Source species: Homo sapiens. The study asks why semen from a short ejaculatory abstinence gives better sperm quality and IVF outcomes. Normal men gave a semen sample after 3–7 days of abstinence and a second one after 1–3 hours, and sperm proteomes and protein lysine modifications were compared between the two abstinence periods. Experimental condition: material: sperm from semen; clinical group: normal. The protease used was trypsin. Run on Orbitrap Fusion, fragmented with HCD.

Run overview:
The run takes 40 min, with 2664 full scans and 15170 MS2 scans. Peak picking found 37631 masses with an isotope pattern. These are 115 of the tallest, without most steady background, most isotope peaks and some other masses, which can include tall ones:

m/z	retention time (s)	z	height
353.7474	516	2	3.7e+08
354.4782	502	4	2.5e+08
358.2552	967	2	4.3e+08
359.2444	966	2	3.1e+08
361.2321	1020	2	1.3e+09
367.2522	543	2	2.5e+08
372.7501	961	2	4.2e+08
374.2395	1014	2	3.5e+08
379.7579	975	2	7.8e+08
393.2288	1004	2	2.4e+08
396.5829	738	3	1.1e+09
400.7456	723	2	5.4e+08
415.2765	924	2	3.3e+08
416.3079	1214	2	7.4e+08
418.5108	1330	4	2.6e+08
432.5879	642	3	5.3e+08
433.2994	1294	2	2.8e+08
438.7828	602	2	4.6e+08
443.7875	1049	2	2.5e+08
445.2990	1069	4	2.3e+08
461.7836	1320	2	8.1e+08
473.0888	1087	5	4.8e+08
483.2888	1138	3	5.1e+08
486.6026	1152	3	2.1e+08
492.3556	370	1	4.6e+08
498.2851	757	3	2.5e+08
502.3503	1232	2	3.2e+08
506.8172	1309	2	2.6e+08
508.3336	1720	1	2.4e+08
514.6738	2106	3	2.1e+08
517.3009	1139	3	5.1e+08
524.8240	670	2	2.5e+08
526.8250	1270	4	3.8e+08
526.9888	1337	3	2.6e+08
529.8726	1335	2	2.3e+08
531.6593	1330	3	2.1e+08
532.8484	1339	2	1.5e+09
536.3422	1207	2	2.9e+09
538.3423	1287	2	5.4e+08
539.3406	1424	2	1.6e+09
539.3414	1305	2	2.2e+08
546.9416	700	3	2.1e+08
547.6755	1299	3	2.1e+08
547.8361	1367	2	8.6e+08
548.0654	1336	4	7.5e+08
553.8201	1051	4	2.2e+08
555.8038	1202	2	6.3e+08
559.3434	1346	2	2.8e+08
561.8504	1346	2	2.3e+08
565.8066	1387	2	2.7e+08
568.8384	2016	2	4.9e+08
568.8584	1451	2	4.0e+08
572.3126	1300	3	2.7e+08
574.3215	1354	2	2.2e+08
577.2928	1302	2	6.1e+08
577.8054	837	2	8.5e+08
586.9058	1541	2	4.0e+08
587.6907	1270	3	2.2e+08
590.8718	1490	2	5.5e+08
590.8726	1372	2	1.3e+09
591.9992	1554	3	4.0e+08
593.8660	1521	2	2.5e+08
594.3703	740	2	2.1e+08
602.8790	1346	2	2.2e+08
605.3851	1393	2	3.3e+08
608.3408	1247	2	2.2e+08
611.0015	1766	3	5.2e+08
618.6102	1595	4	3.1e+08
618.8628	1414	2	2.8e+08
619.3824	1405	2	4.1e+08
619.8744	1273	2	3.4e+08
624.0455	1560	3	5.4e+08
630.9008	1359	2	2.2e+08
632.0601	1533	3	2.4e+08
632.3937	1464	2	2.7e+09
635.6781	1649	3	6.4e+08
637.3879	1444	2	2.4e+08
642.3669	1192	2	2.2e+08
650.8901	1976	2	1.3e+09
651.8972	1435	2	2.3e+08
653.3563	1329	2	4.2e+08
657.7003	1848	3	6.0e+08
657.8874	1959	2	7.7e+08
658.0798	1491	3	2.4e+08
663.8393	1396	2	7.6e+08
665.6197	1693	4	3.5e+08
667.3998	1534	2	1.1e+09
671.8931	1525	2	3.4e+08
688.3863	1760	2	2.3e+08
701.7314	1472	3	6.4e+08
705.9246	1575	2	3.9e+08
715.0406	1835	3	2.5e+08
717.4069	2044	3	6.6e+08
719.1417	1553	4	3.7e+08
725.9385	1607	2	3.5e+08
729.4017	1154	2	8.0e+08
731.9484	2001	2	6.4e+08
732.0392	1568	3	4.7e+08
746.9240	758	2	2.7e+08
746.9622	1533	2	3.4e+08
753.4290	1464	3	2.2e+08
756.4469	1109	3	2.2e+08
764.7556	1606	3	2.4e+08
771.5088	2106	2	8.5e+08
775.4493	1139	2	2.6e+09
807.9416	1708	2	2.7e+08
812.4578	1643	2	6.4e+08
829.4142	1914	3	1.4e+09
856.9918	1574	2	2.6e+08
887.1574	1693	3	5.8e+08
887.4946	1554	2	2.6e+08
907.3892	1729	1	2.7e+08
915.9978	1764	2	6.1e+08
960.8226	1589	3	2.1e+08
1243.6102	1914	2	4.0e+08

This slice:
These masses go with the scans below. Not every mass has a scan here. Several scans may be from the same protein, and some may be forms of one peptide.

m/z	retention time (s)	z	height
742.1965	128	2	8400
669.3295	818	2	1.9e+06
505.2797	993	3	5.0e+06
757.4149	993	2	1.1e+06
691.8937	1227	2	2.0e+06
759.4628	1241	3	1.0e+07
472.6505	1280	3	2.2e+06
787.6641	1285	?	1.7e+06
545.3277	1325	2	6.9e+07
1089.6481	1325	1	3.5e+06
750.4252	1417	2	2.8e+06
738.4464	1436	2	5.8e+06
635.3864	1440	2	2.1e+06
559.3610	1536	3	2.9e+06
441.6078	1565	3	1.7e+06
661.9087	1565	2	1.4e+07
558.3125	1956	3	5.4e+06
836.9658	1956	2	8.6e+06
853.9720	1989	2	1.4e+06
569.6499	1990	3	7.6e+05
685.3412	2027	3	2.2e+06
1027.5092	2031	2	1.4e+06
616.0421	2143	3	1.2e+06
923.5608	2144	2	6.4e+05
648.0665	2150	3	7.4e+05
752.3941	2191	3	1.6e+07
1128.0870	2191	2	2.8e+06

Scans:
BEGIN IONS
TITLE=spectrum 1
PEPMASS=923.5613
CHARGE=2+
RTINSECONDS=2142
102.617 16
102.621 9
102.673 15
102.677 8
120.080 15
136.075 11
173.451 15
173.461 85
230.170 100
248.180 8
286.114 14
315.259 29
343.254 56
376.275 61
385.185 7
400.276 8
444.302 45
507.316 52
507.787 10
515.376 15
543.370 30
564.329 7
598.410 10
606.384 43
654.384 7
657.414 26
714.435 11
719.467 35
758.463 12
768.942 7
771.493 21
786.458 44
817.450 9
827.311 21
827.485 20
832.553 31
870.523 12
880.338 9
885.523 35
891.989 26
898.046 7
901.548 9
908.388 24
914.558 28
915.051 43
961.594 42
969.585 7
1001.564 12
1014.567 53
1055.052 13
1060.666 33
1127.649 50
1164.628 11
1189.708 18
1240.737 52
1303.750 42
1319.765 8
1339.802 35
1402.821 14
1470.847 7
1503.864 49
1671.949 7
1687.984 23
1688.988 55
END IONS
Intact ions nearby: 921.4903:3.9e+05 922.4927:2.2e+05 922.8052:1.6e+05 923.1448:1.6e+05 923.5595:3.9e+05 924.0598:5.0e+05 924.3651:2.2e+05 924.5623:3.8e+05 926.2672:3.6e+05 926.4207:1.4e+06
Hits:
  [TMT6plex]-ITVNEVELLVMK[TMT6plex] (confidence 99%)
Protein: 26S proteasome non-ATPase regulatory subunit 13 (PSMD13, Q9UNM6)
Fragment annotation:
376.28  y1
507.32  y2
606.38  y3
719.47  y4
832.55  y5
961.59  y6
1060.67  y7
1189.71  y8
1303.75  y9
1402.82  y10
1503.86  y11
343.25  b1
444.30  b2
543.37  b3
657.41  b4
786.46  b5
885.52  b6
1014.57  b7
1127.65  b8
1240.74  b9
1339.80  b10
1470.85  b11
315.26  a1
515.38  a3
758.46  a5
914.56  parent-H2O^2
915.05  parent-NH3^2
230.17  whole tag

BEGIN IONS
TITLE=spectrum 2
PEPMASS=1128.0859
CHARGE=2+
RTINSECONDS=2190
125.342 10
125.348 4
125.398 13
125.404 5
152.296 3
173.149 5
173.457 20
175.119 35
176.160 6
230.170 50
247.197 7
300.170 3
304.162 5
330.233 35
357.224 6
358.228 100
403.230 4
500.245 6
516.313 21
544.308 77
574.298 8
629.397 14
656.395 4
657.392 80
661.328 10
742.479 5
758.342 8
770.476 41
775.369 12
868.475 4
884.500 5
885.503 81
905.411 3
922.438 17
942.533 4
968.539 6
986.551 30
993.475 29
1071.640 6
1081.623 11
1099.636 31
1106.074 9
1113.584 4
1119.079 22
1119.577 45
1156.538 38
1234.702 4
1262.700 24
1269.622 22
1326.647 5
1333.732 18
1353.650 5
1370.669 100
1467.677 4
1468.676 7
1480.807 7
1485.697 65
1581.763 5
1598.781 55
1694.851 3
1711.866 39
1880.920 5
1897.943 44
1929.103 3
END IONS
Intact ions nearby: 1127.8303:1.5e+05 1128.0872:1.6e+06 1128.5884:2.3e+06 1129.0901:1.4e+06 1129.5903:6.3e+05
Hits:
  [TMT6plex]-QWLIDTLYAFNSGNVER (confidence 99%)
Protein: 26S proteasome non-ATPase regulatory subunit 13 (PSMD13, Q9UNM6)
Fragment annotation:
175.12  y1
304.16  y2
403.23  y3
574.30  y5
661.33  y6
775.37  y7
922.44  y8
993.48  y9
1156.54  y10
1269.62  y11
1370.67  y12
1485.70  y13
1598.78  y14
1711.87  y15
1897.94  y16
358.23  b1
544.31  b2
657.39  b3
770.48  b4
885.50  b5
986.55  b6
1099.64  b7
1262.70  b8
1333.73  b9
1480.81  b10
500.25  y4-NH3
758.34  y7-NH3
905.41  y8-NH3
1353.65  y12-NH3
1467.68  y13-H2O
1468.68  y13-NH3
1581.76  y14-NH3
1694.85  y15-NH3
1880.92  y16-NH3
868.48  b5-NH3
968.54  b6-H2O
1081.62  b7-H2O
330.23  a1
516.31  a2
629.40  a3
742.48  a4
1071.64  a7
1234.70  a8
1119.08  parent-H2O^2
1119.58  parent-NH3^2
300.17  internal WL
230.17  whole tag

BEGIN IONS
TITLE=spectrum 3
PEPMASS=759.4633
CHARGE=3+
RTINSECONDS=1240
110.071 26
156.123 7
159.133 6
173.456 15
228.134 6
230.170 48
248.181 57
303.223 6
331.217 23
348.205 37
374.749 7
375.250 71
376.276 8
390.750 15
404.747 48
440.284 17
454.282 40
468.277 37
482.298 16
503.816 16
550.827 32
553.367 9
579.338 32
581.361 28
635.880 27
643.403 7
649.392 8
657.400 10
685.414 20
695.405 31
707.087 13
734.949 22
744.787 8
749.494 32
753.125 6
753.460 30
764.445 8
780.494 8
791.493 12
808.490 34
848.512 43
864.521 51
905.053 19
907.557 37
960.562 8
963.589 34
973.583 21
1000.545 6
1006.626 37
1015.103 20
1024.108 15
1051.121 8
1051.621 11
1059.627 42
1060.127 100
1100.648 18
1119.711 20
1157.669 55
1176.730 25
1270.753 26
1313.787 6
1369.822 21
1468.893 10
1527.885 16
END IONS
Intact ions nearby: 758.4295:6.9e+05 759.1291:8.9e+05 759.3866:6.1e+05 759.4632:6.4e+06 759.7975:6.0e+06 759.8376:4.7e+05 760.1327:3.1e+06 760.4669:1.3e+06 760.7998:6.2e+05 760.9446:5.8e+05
Hits:
  [TMT6plex]-LHSLQVLVLSNNALRTLR (confidence 20%)
  [TMT6plex]-LHSLQVVLLSNNALRTLR (confidence 10%)
The peaks leave doubt about the order of one residue pair.
Protein: Leucine-rich repeat-containing protein 53 (LRRC53, A6NM62), if the peptide is right
Fragment annotation under the best match:
1157.67  y10
579.34  y10^2
1369.82  y12
685.41  y12^2
1468.89  y13
734.95  y13^2
808.49  b5
404.75  b5^2
907.56  b6
454.28  b6^2
1119.71  b8
1051.62  b17^2
780.49  a5
753.46  parent-H2O^3
440.28  internal QVLV
110.07  imm H
230.17  whole tag

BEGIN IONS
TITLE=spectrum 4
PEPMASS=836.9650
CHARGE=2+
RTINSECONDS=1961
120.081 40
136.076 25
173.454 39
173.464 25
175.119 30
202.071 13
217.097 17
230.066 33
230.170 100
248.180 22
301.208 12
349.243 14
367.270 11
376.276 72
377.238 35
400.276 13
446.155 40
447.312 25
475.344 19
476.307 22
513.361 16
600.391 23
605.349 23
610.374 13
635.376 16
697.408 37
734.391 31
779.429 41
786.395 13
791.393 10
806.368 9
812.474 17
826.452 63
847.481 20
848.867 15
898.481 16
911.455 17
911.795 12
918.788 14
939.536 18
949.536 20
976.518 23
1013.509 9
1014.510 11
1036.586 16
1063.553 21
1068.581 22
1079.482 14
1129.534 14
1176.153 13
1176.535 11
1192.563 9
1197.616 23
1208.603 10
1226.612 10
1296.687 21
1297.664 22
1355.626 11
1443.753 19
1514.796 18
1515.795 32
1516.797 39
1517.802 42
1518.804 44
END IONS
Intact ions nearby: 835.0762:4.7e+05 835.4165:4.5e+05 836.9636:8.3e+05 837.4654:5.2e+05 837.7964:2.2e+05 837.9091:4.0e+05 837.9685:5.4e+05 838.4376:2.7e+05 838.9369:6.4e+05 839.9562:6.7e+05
Hits:
  [TMT6plex]-FVEELESYAK[TMT6plex] (confidence 99%)
Protein: Dynein axonemal heavy chain 7 (DNAH7, Q8WXX0)
Fragment annotation:
376.28  y1
447.31  y2
610.37  y3
697.41  y4
826.45  y5
939.54  y6
1068.58  y7
1197.62  y8
1296.69  y9
377.24  b1
476.31  b2
605.35  b3
734.39  b4
847.48  b5
976.52  b6
1063.55  b7
1226.61  b8
1297.66  b9
1208.60  b8-H2O
349.24  a1
120.08  imm F
136.08  imm Y
230.17  whole tag

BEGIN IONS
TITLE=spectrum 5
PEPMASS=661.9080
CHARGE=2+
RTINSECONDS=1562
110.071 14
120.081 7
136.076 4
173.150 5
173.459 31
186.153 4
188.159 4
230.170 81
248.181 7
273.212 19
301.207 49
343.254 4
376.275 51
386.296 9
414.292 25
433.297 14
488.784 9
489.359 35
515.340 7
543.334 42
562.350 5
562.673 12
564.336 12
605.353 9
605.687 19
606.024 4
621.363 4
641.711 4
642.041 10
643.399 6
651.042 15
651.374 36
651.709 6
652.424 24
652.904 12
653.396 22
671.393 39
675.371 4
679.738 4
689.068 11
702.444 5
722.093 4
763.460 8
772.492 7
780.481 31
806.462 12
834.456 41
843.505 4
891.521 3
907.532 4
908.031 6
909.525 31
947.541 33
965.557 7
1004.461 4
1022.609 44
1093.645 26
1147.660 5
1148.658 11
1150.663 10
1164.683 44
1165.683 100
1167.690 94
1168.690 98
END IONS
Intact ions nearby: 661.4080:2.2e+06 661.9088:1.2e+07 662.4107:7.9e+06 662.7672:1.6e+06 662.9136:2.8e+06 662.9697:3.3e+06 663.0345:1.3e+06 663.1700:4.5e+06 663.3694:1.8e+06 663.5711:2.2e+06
Hits:
  [TMT6plex]-ALEQYLK[TMT6plex] (confidence 99%)
Protein: Dynein axonemal heavy chain 7 (DNAH7, Q8WXX0)
Fragment annotation:
376.28  y1
489.36  y2
652.42  y3
780.48  y4
909.53  y5
1022.61  y6
301.21  b1
414.29  b2
543.33  b3
671.39  b4
834.46  b5
947.54  b6
763.46  y4-NH3
891.52  y5-H2O
273.21  a1
386.30  a2
515.34  a3
643.40  a4
806.46  a5
652.90  parent-H2O^2
653.40  parent-NH3^2
136.08  imm Y
230.17  whole tag

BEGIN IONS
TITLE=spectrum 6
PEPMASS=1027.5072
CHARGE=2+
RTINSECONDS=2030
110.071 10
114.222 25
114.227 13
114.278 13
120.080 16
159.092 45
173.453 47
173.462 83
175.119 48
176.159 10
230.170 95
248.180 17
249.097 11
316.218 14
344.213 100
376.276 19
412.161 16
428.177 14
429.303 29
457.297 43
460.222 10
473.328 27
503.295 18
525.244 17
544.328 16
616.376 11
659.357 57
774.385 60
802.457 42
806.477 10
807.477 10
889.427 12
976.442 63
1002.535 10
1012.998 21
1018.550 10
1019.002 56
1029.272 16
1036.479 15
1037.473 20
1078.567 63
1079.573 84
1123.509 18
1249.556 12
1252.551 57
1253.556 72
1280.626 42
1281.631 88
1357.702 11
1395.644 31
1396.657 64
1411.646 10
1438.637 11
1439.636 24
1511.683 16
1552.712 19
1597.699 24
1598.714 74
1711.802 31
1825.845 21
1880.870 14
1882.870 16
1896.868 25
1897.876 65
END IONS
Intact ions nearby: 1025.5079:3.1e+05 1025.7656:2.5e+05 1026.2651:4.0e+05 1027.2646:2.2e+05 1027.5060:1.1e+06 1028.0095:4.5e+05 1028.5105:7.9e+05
Hits:
  [TMT6plex]-NISDDSDFEWLSQLR (confidence 99%)
Protein: Dynein axonemal heavy chain 7 (DNAH7, Q8WXX0)
Fragment annotation:
175.12  y1
503.30  y4
616.38  y5
802.46  y6
1078.57  y8
1280.63  y10
1395.64  y11
1597.70  y13
344.21  b1
457.30  b2
544.33  b3
659.36  b4
774.39  b5
976.44  b7
1123.51  b8
1252.55  b9
1438.64  b10
316.22  a1
429.30  a2
120.08  imm F
159.09  imm W
230.17  whole tag
1079.57  y8 iso1
1253.56  b9 iso1

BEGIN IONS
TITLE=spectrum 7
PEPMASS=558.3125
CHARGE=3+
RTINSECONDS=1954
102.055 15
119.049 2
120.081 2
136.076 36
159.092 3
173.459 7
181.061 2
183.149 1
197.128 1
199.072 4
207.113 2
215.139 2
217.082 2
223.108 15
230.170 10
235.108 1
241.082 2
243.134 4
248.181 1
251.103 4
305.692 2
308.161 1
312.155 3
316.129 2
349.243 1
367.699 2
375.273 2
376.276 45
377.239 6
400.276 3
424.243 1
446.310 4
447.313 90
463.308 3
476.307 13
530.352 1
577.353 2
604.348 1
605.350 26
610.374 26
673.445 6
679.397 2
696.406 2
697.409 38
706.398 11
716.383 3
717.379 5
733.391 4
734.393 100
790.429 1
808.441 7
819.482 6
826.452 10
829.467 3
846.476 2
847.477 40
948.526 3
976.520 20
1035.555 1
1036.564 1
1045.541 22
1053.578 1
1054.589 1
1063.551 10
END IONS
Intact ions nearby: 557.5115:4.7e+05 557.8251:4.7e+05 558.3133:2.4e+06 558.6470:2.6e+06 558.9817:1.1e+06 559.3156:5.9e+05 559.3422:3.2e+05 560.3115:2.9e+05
The same neutral mass as scan 4, at another charge and at about the same time. The peaks in common include that scan's b5, b6, b7, y1, y2, y3, y4 and y5.
Hits:
  [TMT6plex]-FVEELESYAK[TMT6plex] (confidence 99%)
Protein: Dynein axonemal heavy chain 7 (DNAH7, Q8WXX0)
Fragment annotation:
376.28  y1
447.31  y2
610.37  y3
305.69  y3^2
697.41  y4
826.45  y5
377.24  b1
476.31  b2
605.35  b3
734.39  b4
847.48  b5
976.52  b6
1063.55  b7
679.40  y4-H2O
808.44  y5-H2O
716.38  b4-H2O
829.47  b5-H2O
1045.54  b7-H2O
349.24  a1
577.35  a3
706.40  a4
819.48  a5
948.53  a6
1035.56  a7
199.07  internal ES-H2O
207.11  internal YA-CO
215.14  internal EL-CO
217.08  internal ES
223.11  internal SY-CO
235.11  internal YA
243.13  internal EL
251.10  internal SY
102.06  imm E
120.08  imm F
136.08  imm Y
230.17  whole tag
1036.56  a7 iso1

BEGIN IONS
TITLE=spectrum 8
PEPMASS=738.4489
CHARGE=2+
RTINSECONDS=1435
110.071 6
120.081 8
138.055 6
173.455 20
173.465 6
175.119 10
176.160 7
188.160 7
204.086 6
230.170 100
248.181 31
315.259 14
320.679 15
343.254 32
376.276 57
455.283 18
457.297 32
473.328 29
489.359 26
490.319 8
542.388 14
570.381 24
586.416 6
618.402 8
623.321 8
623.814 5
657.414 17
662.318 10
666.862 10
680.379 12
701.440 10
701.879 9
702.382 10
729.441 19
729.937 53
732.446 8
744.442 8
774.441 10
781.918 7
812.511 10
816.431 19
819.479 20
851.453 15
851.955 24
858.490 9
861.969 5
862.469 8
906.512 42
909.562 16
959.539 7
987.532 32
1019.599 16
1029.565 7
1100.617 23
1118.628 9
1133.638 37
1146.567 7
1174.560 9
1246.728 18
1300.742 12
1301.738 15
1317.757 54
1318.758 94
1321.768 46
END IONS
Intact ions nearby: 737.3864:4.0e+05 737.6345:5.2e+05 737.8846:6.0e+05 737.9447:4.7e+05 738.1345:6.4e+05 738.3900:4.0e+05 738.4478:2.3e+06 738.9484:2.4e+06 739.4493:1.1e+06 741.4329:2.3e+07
Hits:
  [TMT6plex]-LNLSSNELK[TMT6plex] (confidence 99%)
Protein: Leucine-rich repeat-containing protein 40 (LRRC40, Q9H9A6)
Fragment annotation:
376.28  y1
489.36  y2
618.40  y3
732.45  y4
819.48  y5
906.51  y6
1019.60  y7
1133.64  y8
343.25  b1
457.30  b2
570.38  b3
657.41  b4
744.44  b5
858.49  b6
987.53  b7
1100.62  b8
315.26  a1
542.39  a3
959.54  a7
729.44  parent-H2O^2
729.94  parent-NH3^2
230.17  whole tag

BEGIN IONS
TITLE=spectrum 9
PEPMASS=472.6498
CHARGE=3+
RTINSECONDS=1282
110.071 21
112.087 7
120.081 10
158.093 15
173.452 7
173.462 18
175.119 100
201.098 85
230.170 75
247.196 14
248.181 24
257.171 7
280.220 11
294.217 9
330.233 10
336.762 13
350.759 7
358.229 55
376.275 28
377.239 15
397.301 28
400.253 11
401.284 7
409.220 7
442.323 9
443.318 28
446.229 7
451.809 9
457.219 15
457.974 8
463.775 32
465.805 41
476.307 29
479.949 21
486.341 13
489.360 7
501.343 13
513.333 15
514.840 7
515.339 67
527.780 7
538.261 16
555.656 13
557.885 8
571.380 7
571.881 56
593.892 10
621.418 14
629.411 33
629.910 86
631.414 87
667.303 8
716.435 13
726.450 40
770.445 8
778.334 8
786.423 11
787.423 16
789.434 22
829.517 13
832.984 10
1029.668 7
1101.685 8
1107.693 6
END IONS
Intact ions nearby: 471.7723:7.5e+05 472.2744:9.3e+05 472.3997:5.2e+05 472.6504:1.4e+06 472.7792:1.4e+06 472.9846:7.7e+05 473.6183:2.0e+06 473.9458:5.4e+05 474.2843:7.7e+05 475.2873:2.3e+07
Hits:
  [TMT6plex]-K[TMT6plex]ITEVLVR (confidence 99%)
Protein: GTP-binding protein 2 (GTPBP2, Q9BX10)
Fragment annotation:
175.12  y1
486.34  y4
716.44  y6
829.52  y7
294.22  b1^2
350.76  b2^2
401.28  b3^2
465.81  b4^2
1029.67  b5
515.34  b5^2
571.88  b6^2
621.42  b7^2
158.09  y1-NH3
112.09  imm R-NH3
230.17  whole tag

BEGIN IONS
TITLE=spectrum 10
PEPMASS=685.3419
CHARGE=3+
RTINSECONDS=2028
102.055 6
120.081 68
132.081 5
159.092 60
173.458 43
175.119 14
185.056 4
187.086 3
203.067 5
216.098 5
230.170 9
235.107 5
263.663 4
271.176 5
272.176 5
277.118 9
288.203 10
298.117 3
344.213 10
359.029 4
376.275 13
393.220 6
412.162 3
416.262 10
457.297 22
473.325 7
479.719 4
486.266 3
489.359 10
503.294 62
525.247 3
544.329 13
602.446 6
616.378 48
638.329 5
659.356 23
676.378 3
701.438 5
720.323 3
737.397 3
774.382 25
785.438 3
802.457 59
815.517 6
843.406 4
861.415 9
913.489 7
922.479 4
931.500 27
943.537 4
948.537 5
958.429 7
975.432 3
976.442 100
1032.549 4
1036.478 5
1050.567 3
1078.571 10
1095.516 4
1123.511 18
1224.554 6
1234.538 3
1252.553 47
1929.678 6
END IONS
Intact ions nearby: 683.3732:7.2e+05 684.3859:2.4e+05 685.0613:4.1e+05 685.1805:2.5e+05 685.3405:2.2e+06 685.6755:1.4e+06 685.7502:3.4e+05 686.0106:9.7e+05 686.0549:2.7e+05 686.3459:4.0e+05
The same neutral mass as scan 6, in a different charge state and at about the same time. The peaks in common include that scan's b7, b8, b9, y1, y4, y5, y6 and y8.
Hits:
  [TMT6plex]-NISDDSDFEWLSQLR (confidence 99%)
Protein: Dynein axonemal heavy chain 7 (DNAH7, Q8WXX0)
Fragment annotation:
175.12  y1
288.20  y2
416.26  y3
503.29  y4
616.38  y5
802.46  y6
931.50  y7
1078.57  y8
344.21  b1
457.30  b2
544.33  b3
659.36  b4
774.38  b5
861.42  b6
976.44  b7
1123.51  b8
1252.55  b9
271.18  y2-NH3
486.27  y4-NH3
393.22  y6-NH3^2
913.49  y7-H2O
843.41  b6-H2O
958.43  b7-H2O
1234.54  b9-H2O
1095.52  a8
1224.55  a9
185.06  internal SD-H2O
203.07  internal SD
216.10  internal SQ
277.12  internal FE
102.06  imm E
120.08  imm F
159.09  imm W
230.17  whole tag

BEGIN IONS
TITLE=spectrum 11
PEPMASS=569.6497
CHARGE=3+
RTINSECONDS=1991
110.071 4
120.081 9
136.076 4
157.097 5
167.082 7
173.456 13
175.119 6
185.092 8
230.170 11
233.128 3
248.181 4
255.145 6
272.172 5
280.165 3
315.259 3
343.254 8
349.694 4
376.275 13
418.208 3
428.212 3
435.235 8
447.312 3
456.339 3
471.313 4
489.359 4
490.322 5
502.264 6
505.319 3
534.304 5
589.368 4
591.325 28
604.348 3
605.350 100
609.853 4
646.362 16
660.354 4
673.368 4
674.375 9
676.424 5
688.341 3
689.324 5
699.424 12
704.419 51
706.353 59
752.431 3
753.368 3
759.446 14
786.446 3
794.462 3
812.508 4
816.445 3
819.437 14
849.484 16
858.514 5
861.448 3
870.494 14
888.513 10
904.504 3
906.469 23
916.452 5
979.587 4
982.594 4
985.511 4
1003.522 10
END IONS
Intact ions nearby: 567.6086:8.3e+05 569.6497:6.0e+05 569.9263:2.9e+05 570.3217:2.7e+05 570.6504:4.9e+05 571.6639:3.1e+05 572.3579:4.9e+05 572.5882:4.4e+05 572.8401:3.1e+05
Hits:
  [TMT6plex]-LFDVPSLN[Deamidated]GVYPR (confidence 99%)
Protein: Centrosomal protein of 70 kDa (CEP70, Q8NHQ1)
Fragment annotation:
175.12  y1
272.17  y2
435.24  y3
534.30  y4
591.33  y5
706.35  y6
819.44  y7
906.47  y8
1003.52  y9
502.26  y9^2
343.25  b1
490.32  b2
605.35  b3
704.42  b4
255.15  y2-NH3
418.21  y3-NH3
689.32  y6-NH3
985.51  y9-H2O
870.49  b6-H2O
315.26  a1
676.42  a4
157.10  internal GV
167.08  internal PS-H2O
185.09  internal PS
120.08  imm F
136.08  imm Y
230.17  whole tag

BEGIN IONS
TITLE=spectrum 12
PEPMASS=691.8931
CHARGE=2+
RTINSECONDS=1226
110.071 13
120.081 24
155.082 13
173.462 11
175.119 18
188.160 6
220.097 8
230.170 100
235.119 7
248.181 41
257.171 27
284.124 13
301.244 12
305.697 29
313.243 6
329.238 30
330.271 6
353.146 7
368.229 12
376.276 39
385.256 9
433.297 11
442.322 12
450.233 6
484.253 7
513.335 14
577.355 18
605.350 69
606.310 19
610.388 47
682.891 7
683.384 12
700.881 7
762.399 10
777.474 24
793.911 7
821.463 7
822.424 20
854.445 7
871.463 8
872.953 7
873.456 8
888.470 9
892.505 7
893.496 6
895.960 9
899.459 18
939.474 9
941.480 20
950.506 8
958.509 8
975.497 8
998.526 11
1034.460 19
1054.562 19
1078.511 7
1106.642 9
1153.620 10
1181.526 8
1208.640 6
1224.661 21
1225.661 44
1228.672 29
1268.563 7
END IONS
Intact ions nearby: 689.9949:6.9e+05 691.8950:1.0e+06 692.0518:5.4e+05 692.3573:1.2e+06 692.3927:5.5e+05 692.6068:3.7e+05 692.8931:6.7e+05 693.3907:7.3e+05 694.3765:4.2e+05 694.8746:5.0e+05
Hits:
  [TMT6plex]-NFDVGHVPIR (confidence 99%)
Protein: Methionine aminopeptidase 2 (METAP2, P50579)
Fragment annotation:
175.12  y1
385.26  y3
777.47  y7
892.51  y8
606.31  b3
762.40  b5
899.46  b6
450.23  b6^2
998.53  b7
368.23  y3-NH3
871.46  a6
682.89  parent-H2O^2
683.38  parent-NH3^2
110.07  imm H
120.08  imm F
230.17  whole tag
Further peaks fit a co-eluting peptide: [TMT6plex]-VISYEEGK[TMT6plex] (2+, m/z 691.90): y1 376.28, y2 433.30, b2 442.32, b5 821.46, y5 854.45, y6 941.48, b6 950.51, y7 1054.56

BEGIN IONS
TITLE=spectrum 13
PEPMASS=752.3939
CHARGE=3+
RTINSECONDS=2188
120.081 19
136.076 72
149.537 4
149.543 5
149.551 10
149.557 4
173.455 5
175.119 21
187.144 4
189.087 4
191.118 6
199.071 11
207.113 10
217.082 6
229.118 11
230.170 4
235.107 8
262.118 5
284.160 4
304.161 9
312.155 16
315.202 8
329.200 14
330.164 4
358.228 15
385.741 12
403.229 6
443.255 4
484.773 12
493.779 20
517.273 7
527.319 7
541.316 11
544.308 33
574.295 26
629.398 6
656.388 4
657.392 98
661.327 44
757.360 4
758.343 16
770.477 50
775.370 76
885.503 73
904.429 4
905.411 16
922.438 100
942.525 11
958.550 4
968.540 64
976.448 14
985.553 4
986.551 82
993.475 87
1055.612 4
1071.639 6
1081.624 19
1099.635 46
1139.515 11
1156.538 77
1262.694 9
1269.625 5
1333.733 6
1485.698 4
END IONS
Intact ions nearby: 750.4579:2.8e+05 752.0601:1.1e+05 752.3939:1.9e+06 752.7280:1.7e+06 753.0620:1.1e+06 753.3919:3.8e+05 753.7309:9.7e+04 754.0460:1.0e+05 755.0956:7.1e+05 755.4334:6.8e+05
Same neutral mass as scan 2, in a different charge state and at about the same time. Shared peaks include that scan's y5, y6, y7, y8, y9, y10, y11 and y13.
Hits:
  [TMT6plex]-QWLIDTLYAFNSGNVER (confidence 99%)
Protein: 26S proteasome non-ATPase regulatory subunit 13 (PSMD13, Q9UNM6)
Fragment annotation:
175.12  y1
304.16  y2
403.23  y3
517.27  y4
574.30  y5
661.33  y6
775.37  y7
922.44  y8
993.48  y9
1156.54  y10
1269.63  y11
1485.70  y13
358.23  b1
544.31  b2
657.39  b3
770.48  b4
885.50  b5
986.55  b6
1099.64  b7
1262.69  b8
1333.73  b9
757.36  y7-H2O
758.34  y7-NH3
904.43  y8-H2O
905.41  y8-NH3
976.45  y9-NH3
1139.52  y10-NH3
968.54  b6-H2O
1081.62  b7-H2O
629.40  a3
958.55  a6
1071.64  a7
189.09  internal DT-CO
199.07  internal DT-H2O
207.11  internal YA-CO
217.08  internal DT
229.12  internal ID
235.11  internal YA
262.12  internal FN
312.16  internal IDT-H2O
330.16  internal IDT
120.08  imm F
136.08  imm Y
230.17  whole tag

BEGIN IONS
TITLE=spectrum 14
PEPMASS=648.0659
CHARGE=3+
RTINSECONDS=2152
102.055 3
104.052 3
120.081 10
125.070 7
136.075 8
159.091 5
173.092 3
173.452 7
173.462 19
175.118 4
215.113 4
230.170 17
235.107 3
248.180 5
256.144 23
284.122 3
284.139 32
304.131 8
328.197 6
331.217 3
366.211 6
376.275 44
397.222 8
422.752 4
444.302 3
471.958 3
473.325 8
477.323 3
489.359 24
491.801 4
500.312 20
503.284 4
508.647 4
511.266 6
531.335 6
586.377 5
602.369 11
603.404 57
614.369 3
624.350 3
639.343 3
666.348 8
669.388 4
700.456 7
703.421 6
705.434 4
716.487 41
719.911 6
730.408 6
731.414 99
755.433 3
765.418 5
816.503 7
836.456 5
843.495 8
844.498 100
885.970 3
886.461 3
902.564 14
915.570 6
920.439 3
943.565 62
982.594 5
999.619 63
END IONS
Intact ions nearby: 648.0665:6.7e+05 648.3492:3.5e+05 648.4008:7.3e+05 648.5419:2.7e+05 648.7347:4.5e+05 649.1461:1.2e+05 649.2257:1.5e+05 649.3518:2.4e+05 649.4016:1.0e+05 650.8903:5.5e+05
Hits:
  [TMT6plex]-TLSAELVPWLNLK[TMT6plex] (confidence 99%)
Protein: Centrosomal protein of 70 kDa (CEP70, Q8NHQ1)
Fragment annotation:
376.28  y1
489.36  y2
603.40  y3
716.49  y4
902.56  y5
999.62  y6
500.31  y6^2
331.22  b1
444.30  b2
531.34  b3
602.37  b4
731.41  b5
844.50  b6
943.57  b7
586.38  y3-NH3
982.59  y6-NH3
491.80  y6-NH3^2
703.42  a5
816.50  a6
915.57  a7
256.14  internal PW-CO
284.14  internal PW
397.22  internal PWL
511.27  internal PWLN
624.35  internal PWLNL
102.06  imm E
159.09  imm W
230.17  whole tag

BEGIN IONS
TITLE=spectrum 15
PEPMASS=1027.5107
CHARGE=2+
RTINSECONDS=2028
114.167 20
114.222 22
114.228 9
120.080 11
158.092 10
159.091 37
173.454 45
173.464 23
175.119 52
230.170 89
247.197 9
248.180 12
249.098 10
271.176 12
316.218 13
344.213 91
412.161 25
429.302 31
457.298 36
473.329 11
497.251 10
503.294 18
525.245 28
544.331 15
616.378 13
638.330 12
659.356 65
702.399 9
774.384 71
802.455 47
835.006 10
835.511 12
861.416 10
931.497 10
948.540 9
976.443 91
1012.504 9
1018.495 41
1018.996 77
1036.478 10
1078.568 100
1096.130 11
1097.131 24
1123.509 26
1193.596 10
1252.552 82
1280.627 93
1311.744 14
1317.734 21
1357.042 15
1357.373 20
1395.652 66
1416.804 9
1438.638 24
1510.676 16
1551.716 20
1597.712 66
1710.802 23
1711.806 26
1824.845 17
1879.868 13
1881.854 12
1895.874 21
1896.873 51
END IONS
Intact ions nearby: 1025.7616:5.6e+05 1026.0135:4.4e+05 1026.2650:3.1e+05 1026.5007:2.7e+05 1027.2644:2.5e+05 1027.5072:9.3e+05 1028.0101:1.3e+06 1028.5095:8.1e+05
The same neutral mass as scan 10, at another charge and at about the same time. Shared peaks include scan 10's b8, b9, y1, y4, y5, y6, y7 and y8.
Hits:
  [TMT6plex]-NISDDSDFEWLSQLR (confidence 99%)
Protein: Dynein axonemal heavy chain 7 (DNAH7, Q8WXX0)
Fragment annotation:
175.12  y1
503.29  y4
616.38  y5
802.46  y6
931.50  y7
1078.57  y8
1193.60  y9
1280.63  y10
1395.65  y11
1510.68  y12
1597.71  y13
1710.80  y14
344.21  b1
457.30  b2
544.33  b3
659.36  b4
774.38  b5
861.42  b6
976.44  b7
1123.51  b8
1252.55  b9
1438.64  b10
1551.72  b11
158.09  y1-NH3
271.18  y2-NH3
316.22  a1
429.30  a2
1018.50  parent-H2O^2
1019.00  parent-NH3^2
120.08  imm F
159.09  imm W
230.17  whole tag
1711.81  y14 iso1

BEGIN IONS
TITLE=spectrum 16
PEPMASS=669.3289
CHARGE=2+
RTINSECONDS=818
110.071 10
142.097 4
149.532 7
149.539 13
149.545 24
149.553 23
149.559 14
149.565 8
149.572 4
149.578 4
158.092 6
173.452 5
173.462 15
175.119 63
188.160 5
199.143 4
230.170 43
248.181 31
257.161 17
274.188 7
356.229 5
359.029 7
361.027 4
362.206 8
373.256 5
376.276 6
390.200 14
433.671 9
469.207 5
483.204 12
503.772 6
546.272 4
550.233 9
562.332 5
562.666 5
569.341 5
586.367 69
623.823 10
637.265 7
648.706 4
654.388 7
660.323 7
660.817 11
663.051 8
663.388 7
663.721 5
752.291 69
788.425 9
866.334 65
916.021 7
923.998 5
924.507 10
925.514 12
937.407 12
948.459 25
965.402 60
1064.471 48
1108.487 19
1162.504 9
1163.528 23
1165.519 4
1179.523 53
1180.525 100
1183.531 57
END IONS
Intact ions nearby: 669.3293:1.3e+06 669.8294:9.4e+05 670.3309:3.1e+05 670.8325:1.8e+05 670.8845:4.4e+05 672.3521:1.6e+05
Hits:
  [TMT6plex]-C[Carbamidomethyl]C[Carbamidomethyl]SDNVVVR (confidence 99%)
Protein: Focadhesin (FOCAD, Q5VW36)
Fragment annotation:
175.12  y1
274.19  y2
373.26  y3
586.37  y5
788.43  y7
948.46  y8
390.20  b1
550.23  b2
637.27  b3
752.29  b4
866.33  b5
965.40  b6
1064.47  b7
158.09  y1-NH3
257.16  y2-NH3
356.23  y3-NH3
569.34  y5-NH3
362.21  a1
937.41  a6
660.32  parent-H2O^2
660.82  parent-NH3^2
199.14  internal VV
230.17  whole tag

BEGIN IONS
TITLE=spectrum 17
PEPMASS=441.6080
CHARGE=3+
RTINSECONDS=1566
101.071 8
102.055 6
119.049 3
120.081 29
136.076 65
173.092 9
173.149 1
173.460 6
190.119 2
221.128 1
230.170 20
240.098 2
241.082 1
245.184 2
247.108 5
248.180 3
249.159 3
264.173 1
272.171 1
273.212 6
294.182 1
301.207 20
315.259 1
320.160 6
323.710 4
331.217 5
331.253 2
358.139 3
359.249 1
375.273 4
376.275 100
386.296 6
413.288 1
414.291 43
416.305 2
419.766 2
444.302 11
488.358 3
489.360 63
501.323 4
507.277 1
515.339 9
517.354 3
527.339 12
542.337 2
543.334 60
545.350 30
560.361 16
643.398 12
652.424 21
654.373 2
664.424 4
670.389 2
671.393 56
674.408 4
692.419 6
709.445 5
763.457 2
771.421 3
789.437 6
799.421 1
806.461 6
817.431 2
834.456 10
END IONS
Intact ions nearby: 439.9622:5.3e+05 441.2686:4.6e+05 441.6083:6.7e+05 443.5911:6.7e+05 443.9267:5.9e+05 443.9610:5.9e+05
The same neutral mass as scan 5, in a different charge state and at about the same time. Recurring here: that scan's b1, b2, b3, b4, b5, y1, y2 and y3.
Hits:
  [TMT6plex]-ALEQYLK[TMT6plex] (confidence 95%)
Protein: Dynein axonemal heavy chain 7 (DNAH7, Q8WXX0)
Fragment annotation:
376.28  y1
489.36  y2
245.18  y2^2
652.42  y3
301.21  b1
414.29  b2
543.33  b3
671.39  b4
834.46  b5
359.25  y1-NH3
763.46  y4-NH3
817.43  b5-NH3
273.21  a1
386.30  a2
515.34  a3
643.40  a4
806.46  a5
101.07  imm Q
102.06  imm E
136.08  imm Y
230.17  whole tag

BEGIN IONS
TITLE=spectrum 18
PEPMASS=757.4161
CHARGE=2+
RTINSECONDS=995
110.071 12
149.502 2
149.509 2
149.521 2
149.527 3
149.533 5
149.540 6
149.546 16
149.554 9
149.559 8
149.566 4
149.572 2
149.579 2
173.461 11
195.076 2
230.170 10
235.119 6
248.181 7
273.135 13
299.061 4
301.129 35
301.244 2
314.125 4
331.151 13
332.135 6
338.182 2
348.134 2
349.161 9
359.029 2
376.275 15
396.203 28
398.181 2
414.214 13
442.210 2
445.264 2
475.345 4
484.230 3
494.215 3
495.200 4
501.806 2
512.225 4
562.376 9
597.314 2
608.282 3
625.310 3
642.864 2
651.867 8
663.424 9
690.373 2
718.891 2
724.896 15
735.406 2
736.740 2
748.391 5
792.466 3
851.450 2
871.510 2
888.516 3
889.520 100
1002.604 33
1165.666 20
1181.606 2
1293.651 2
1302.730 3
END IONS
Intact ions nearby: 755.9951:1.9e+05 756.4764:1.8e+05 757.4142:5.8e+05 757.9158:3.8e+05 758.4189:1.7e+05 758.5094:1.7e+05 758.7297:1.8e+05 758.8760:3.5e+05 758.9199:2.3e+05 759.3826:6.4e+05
Hits:
  NPHYLPETSVK[TMT6plex] (confidence 99%)
Protein: Dynein axonemal heavy chain 7 (DNAH7, Q8WXX0)
Fragment annotation:
376.28  y1
475.35  y2
562.38  y3
663.42  y4
792.47  y5
889.52  y6
445.26  y6^2
1002.60  y7
501.81  y7^2
1165.67  y8
1302.73  y9
651.87  y9^2
349.16  b3
512.23  b4
625.31  b5
871.51  y6-H2O
642.86  y9-H2O^2
195.08  b2-NH3
331.15  b3-H2O
332.14  b3-NH3
494.22  b4-H2O
495.20  b4-NH3
608.28  b5-NH3
484.23  a4
597.31  a5
235.12  internal PH
273.14  internal HY-CO
301.13  internal HY
398.18  internal PHY
414.21  internal HYL
110.07  imm H
230.17  whole tag

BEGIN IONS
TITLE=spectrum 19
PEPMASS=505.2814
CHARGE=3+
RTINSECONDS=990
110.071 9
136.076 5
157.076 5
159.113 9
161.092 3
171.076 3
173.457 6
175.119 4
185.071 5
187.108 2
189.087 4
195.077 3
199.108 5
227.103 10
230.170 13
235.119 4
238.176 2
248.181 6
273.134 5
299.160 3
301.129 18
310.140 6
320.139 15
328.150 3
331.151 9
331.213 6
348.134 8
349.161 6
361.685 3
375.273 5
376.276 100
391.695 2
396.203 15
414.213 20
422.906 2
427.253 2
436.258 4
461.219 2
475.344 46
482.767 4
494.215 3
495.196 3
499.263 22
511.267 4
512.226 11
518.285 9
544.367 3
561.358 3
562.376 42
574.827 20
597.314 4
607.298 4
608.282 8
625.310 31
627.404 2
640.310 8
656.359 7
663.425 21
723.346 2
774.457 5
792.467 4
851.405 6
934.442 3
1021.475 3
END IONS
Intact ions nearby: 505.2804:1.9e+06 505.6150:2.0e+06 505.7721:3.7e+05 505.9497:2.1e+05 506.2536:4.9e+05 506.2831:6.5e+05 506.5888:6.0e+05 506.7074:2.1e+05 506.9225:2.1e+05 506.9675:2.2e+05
Same neutral mass as scan 18, in a different charge state and at about the same time. Recurring here: that scan's b3, b4, b5, y1, y2, y3, y4 and y5.
Hits:
  NPHYLPETSVK[TMT6plex] (confidence 99%)
Protein: Dynein axonemal heavy chain 7 (DNAH7, Q8WXX0)
Fragment annotation:
376.28  y1
475.34  y2
238.18  y2^2
562.38  y3
663.43  y4
792.47  y5
349.16  b3
512.23  b4
625.31  b5
361.69  b6^2
851.41  b7
544.37  y3-H2O
774.46  y5-H2O
436.26  y6-H2O^2
574.83  y8-NH3^2
195.08  b2-NH3
331.15  b3-H2O
494.22  b4-H2O
495.20  b4-NH3
607.30  b5-H2O
608.28  b5-NH3
934.44  b8-H2O
1021.48  b9-H2O
597.31  a5
159.11  internal SV-CO
161.09  internal TS-CO
171.08  internal TS-H2O
187.11  internal SV
189.09  internal TS
199.11  internal PE-CO
227.10  internal PE
235.12  internal PH
273.13  internal HY-CO
301.13  internal HY
310.14  internal PET-H2O
328.15  internal PET
414.21  internal HYL
511.27  internal PHYL
110.07  imm H
136.08  imm Y
230.17  whole tag

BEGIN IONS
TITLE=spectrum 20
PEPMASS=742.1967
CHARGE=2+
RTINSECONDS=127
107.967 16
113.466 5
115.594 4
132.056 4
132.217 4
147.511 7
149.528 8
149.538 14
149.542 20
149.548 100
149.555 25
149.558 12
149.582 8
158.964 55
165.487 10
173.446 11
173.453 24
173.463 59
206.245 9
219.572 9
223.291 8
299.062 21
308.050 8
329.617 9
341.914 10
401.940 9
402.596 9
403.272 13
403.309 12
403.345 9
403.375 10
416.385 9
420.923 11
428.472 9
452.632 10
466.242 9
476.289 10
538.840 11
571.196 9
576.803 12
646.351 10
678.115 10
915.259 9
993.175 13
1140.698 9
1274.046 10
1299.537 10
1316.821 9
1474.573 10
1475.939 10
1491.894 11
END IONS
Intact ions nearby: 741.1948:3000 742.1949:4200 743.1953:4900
Hits: unassigned

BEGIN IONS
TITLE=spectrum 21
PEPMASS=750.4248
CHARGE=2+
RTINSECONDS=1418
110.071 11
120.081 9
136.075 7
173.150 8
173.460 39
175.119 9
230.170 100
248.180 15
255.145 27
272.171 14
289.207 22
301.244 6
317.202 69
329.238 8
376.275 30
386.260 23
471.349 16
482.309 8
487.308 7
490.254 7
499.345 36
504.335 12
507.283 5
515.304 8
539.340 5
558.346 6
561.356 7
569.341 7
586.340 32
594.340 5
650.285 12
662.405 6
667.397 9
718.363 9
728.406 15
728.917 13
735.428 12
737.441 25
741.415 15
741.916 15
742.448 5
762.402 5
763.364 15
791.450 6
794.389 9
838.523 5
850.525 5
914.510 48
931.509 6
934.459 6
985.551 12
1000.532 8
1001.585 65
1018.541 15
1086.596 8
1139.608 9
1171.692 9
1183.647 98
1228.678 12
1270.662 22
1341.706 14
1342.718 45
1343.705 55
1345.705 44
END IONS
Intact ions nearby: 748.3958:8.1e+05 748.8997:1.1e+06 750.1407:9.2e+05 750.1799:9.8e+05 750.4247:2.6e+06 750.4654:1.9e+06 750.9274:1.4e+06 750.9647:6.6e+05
Hits:
  [TMT6plex]-SPTAPFTSPLPR (confidence 99%)
Protein: Peroxisomal membrane protein 11C (PEX11G, Q96HA9)
Fragment annotation:
175.12  y1
272.17  y2
482.31  y4
569.34  y5
914.51  y8
985.55  y9
1086.60  y10
1183.65  y11
317.20  b1
515.30  b3
586.34  b4
931.51  b7
1018.54  b8
1228.68  b10
255.15  y2-NH3
1000.53  b8-H2O
289.21  a1
386.26  a2
487.31  a3
558.35  a4
741.42  parent-H2O^2
741.92  parent-NH3^2
120.08  imm F
230.17  whole tag
Further peaks fit a co-eluting peptide: [TMT6plex]-MEC[Carbamidomethyl]LPTYK[TMT6plex] (2+, m/z 750.40): y1 376.28, b2 490.25, y2 539.34, b3 650.29, y4 737.44, b4 763.36, y5 850.53

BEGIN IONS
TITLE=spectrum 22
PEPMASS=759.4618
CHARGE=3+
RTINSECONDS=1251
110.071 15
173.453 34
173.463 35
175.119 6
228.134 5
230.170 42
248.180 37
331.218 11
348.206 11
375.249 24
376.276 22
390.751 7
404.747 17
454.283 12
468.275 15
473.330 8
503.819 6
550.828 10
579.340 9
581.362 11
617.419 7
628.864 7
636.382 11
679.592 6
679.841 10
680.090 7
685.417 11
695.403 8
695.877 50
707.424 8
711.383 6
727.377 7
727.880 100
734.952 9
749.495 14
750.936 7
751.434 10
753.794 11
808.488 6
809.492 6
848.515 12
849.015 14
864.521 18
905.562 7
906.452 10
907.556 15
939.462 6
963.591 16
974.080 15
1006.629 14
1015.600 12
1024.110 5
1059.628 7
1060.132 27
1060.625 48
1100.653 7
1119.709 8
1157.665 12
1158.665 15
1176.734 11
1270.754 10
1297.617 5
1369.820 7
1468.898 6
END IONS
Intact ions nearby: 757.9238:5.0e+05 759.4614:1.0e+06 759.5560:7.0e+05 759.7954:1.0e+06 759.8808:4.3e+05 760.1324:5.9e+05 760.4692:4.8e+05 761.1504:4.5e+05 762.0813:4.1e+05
Hits:
  [TMT6plex]-LHSLQVLVLSNNALRTLR (confidence 40%)
Protein: Leucine-rich repeat-containing protein 53 (LRRC53, A6NM62), if the peptide is right
Fragment annotation:
175.12  y1
1157.67  y10
579.34  y10^2
1369.82  y12
685.42  y12^2
1468.90  y13
734.95  y13^2
808.49  b5
404.75  b5^2
907.56  b6
454.28  b6^2
1119.71  b8
753.79  parent-NH3^3
110.07  imm H
230.17  whole tag
809.49  b5 iso1
1158.67  y10 iso1

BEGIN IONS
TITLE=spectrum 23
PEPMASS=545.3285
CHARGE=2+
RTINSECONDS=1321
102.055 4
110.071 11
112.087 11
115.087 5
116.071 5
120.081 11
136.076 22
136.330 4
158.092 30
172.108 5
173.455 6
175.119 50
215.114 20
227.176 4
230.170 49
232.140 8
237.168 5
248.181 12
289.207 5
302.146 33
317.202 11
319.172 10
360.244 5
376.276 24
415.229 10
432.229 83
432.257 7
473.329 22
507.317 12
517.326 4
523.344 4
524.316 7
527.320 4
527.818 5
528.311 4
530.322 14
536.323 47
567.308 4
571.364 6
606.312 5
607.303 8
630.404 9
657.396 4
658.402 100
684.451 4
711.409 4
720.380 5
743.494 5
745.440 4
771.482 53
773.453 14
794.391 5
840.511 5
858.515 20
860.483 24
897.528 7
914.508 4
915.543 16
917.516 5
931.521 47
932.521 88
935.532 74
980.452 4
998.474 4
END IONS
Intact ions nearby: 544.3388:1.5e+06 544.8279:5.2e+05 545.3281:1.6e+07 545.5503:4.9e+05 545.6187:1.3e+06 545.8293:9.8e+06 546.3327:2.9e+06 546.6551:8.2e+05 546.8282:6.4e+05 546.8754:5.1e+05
Hits:
  [TMT6plex]-SDLLLSGR (confidence 99%)
Protein: Protein arginine N-methyltransferase 5 (PRMT5, O14744)
Fragment annotation:
175.12  y1
232.14  y2
319.17  y3
432.26  y4
773.45  y7
317.20  b1
432.23  b2
658.40  b4
771.48  b5
858.52  b6
915.54  b7
158.09  y1-NH3
215.11  y2-NH3
302.15  y3-NH3
415.23  y4-NH3
528.31  y5-NH3
840.51  b6-H2O
897.53  b7-H2O
289.21  a1
630.40  a4
536.32  parent-H2O^2
227.18  internal LL
112.09  imm R-NH3
230.17  whole tag

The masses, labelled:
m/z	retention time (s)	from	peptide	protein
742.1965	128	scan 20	unknown	-
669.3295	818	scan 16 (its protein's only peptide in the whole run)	[TMT6plex]-C[Carbamidomethyl]C[Carbamidomethyl]SDNVVVR	FOCAD (rests on one peptide)
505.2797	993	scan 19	NPHYLPETSVK[TMT6plex]	DNAH7
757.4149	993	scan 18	NPHYLPETSVK[TMT6plex]	DNAH7
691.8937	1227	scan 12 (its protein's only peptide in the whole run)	[TMT6plex]-NFDVGHVPIR	METAP2 (rests on one peptide)
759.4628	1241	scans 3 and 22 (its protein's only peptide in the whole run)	[TMT6plex]-LHSLQVLVLSNNALRTLR (only a guess)	LRRC53, if the peptide is right (rests on one peptide)
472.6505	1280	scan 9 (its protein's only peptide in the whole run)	[TMT6plex]-K[TMT6plex]ITEVLVR	GTPBP2 (rests on one peptide)
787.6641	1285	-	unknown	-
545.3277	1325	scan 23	[TMT6plex]-SDLLLSGR	PRMT5
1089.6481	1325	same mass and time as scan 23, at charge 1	[TMT6plex]-SDLLLSGR	PRMT5
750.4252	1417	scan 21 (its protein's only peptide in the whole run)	[TMT6plex]-SPTAPFTSPLPR	PEX11G (rests on one peptide)
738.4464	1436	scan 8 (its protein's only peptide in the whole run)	[TMT6plex]-LNLSSNELK[TMT6plex]	LRRC40 (rests on one peptide)
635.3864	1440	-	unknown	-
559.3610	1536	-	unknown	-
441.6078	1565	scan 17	[TMT6plex]-ALEQYLK[TMT6plex]	DNAH7
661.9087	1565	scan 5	[TMT6plex]-ALEQYLK[TMT6plex]	DNAH7
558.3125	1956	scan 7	[TMT6plex]-FVEELESYAK[TMT6plex]	DNAH7
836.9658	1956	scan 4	[TMT6plex]-FVEELESYAK[TMT6plex]	DNAH7
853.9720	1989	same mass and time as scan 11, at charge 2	[TMT6plex]-LFDVPSLN[Deamidated]GVYPR	CEP70
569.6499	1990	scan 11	[TMT6plex]-LFDVPSLN[Deamidated]GVYPR	CEP70
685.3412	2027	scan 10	[TMT6plex]-NISDDSDFEWLSQLR	DNAH7
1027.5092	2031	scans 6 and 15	[TMT6plex]-NISDDSDFEWLSQLR	DNAH7
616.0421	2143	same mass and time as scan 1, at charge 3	[TMT6plex]-ITVNEVELLVMK[TMT6plex]	PSMD13
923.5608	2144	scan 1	[TMT6plex]-ITVNEVELLVMK[TMT6plex]	PSMD13
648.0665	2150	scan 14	[TMT6plex]-TLSAELVPWLNLK[TMT6plex]	CEP70
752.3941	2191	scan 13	[TMT6plex]-QWLIDTLYAFNSGNVER	PSMD13
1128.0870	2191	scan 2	[TMT6plex]-QWLIDTLYAFNSGNVER	PSMD13

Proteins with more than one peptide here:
- Scans 1, 2 and 13: 2 peptides of 26S proteasome non-ATPase regulatory subunit 13 (PSMD13, Q9UNM6). These scans cover residues 231-247 and 302-313 of its 376 residues.
- Scans 4, 5, 6, 7, 10, 15, 17, 18 and 19: 4 peptides of Dynein axonemal heavy chain 7 (DNAH7, Q8WXX0). These scans cover residues 692-701, 1205-1211, 1257-1271 and 3087-3097 of its 4024 residues.
- Scans 11 and 14: 2 peptides of Centrosomal protein of 70 kDa (CEP70, Q8NHQ1). These scans cover residues 415-427 and 476-488 of its 597 residues.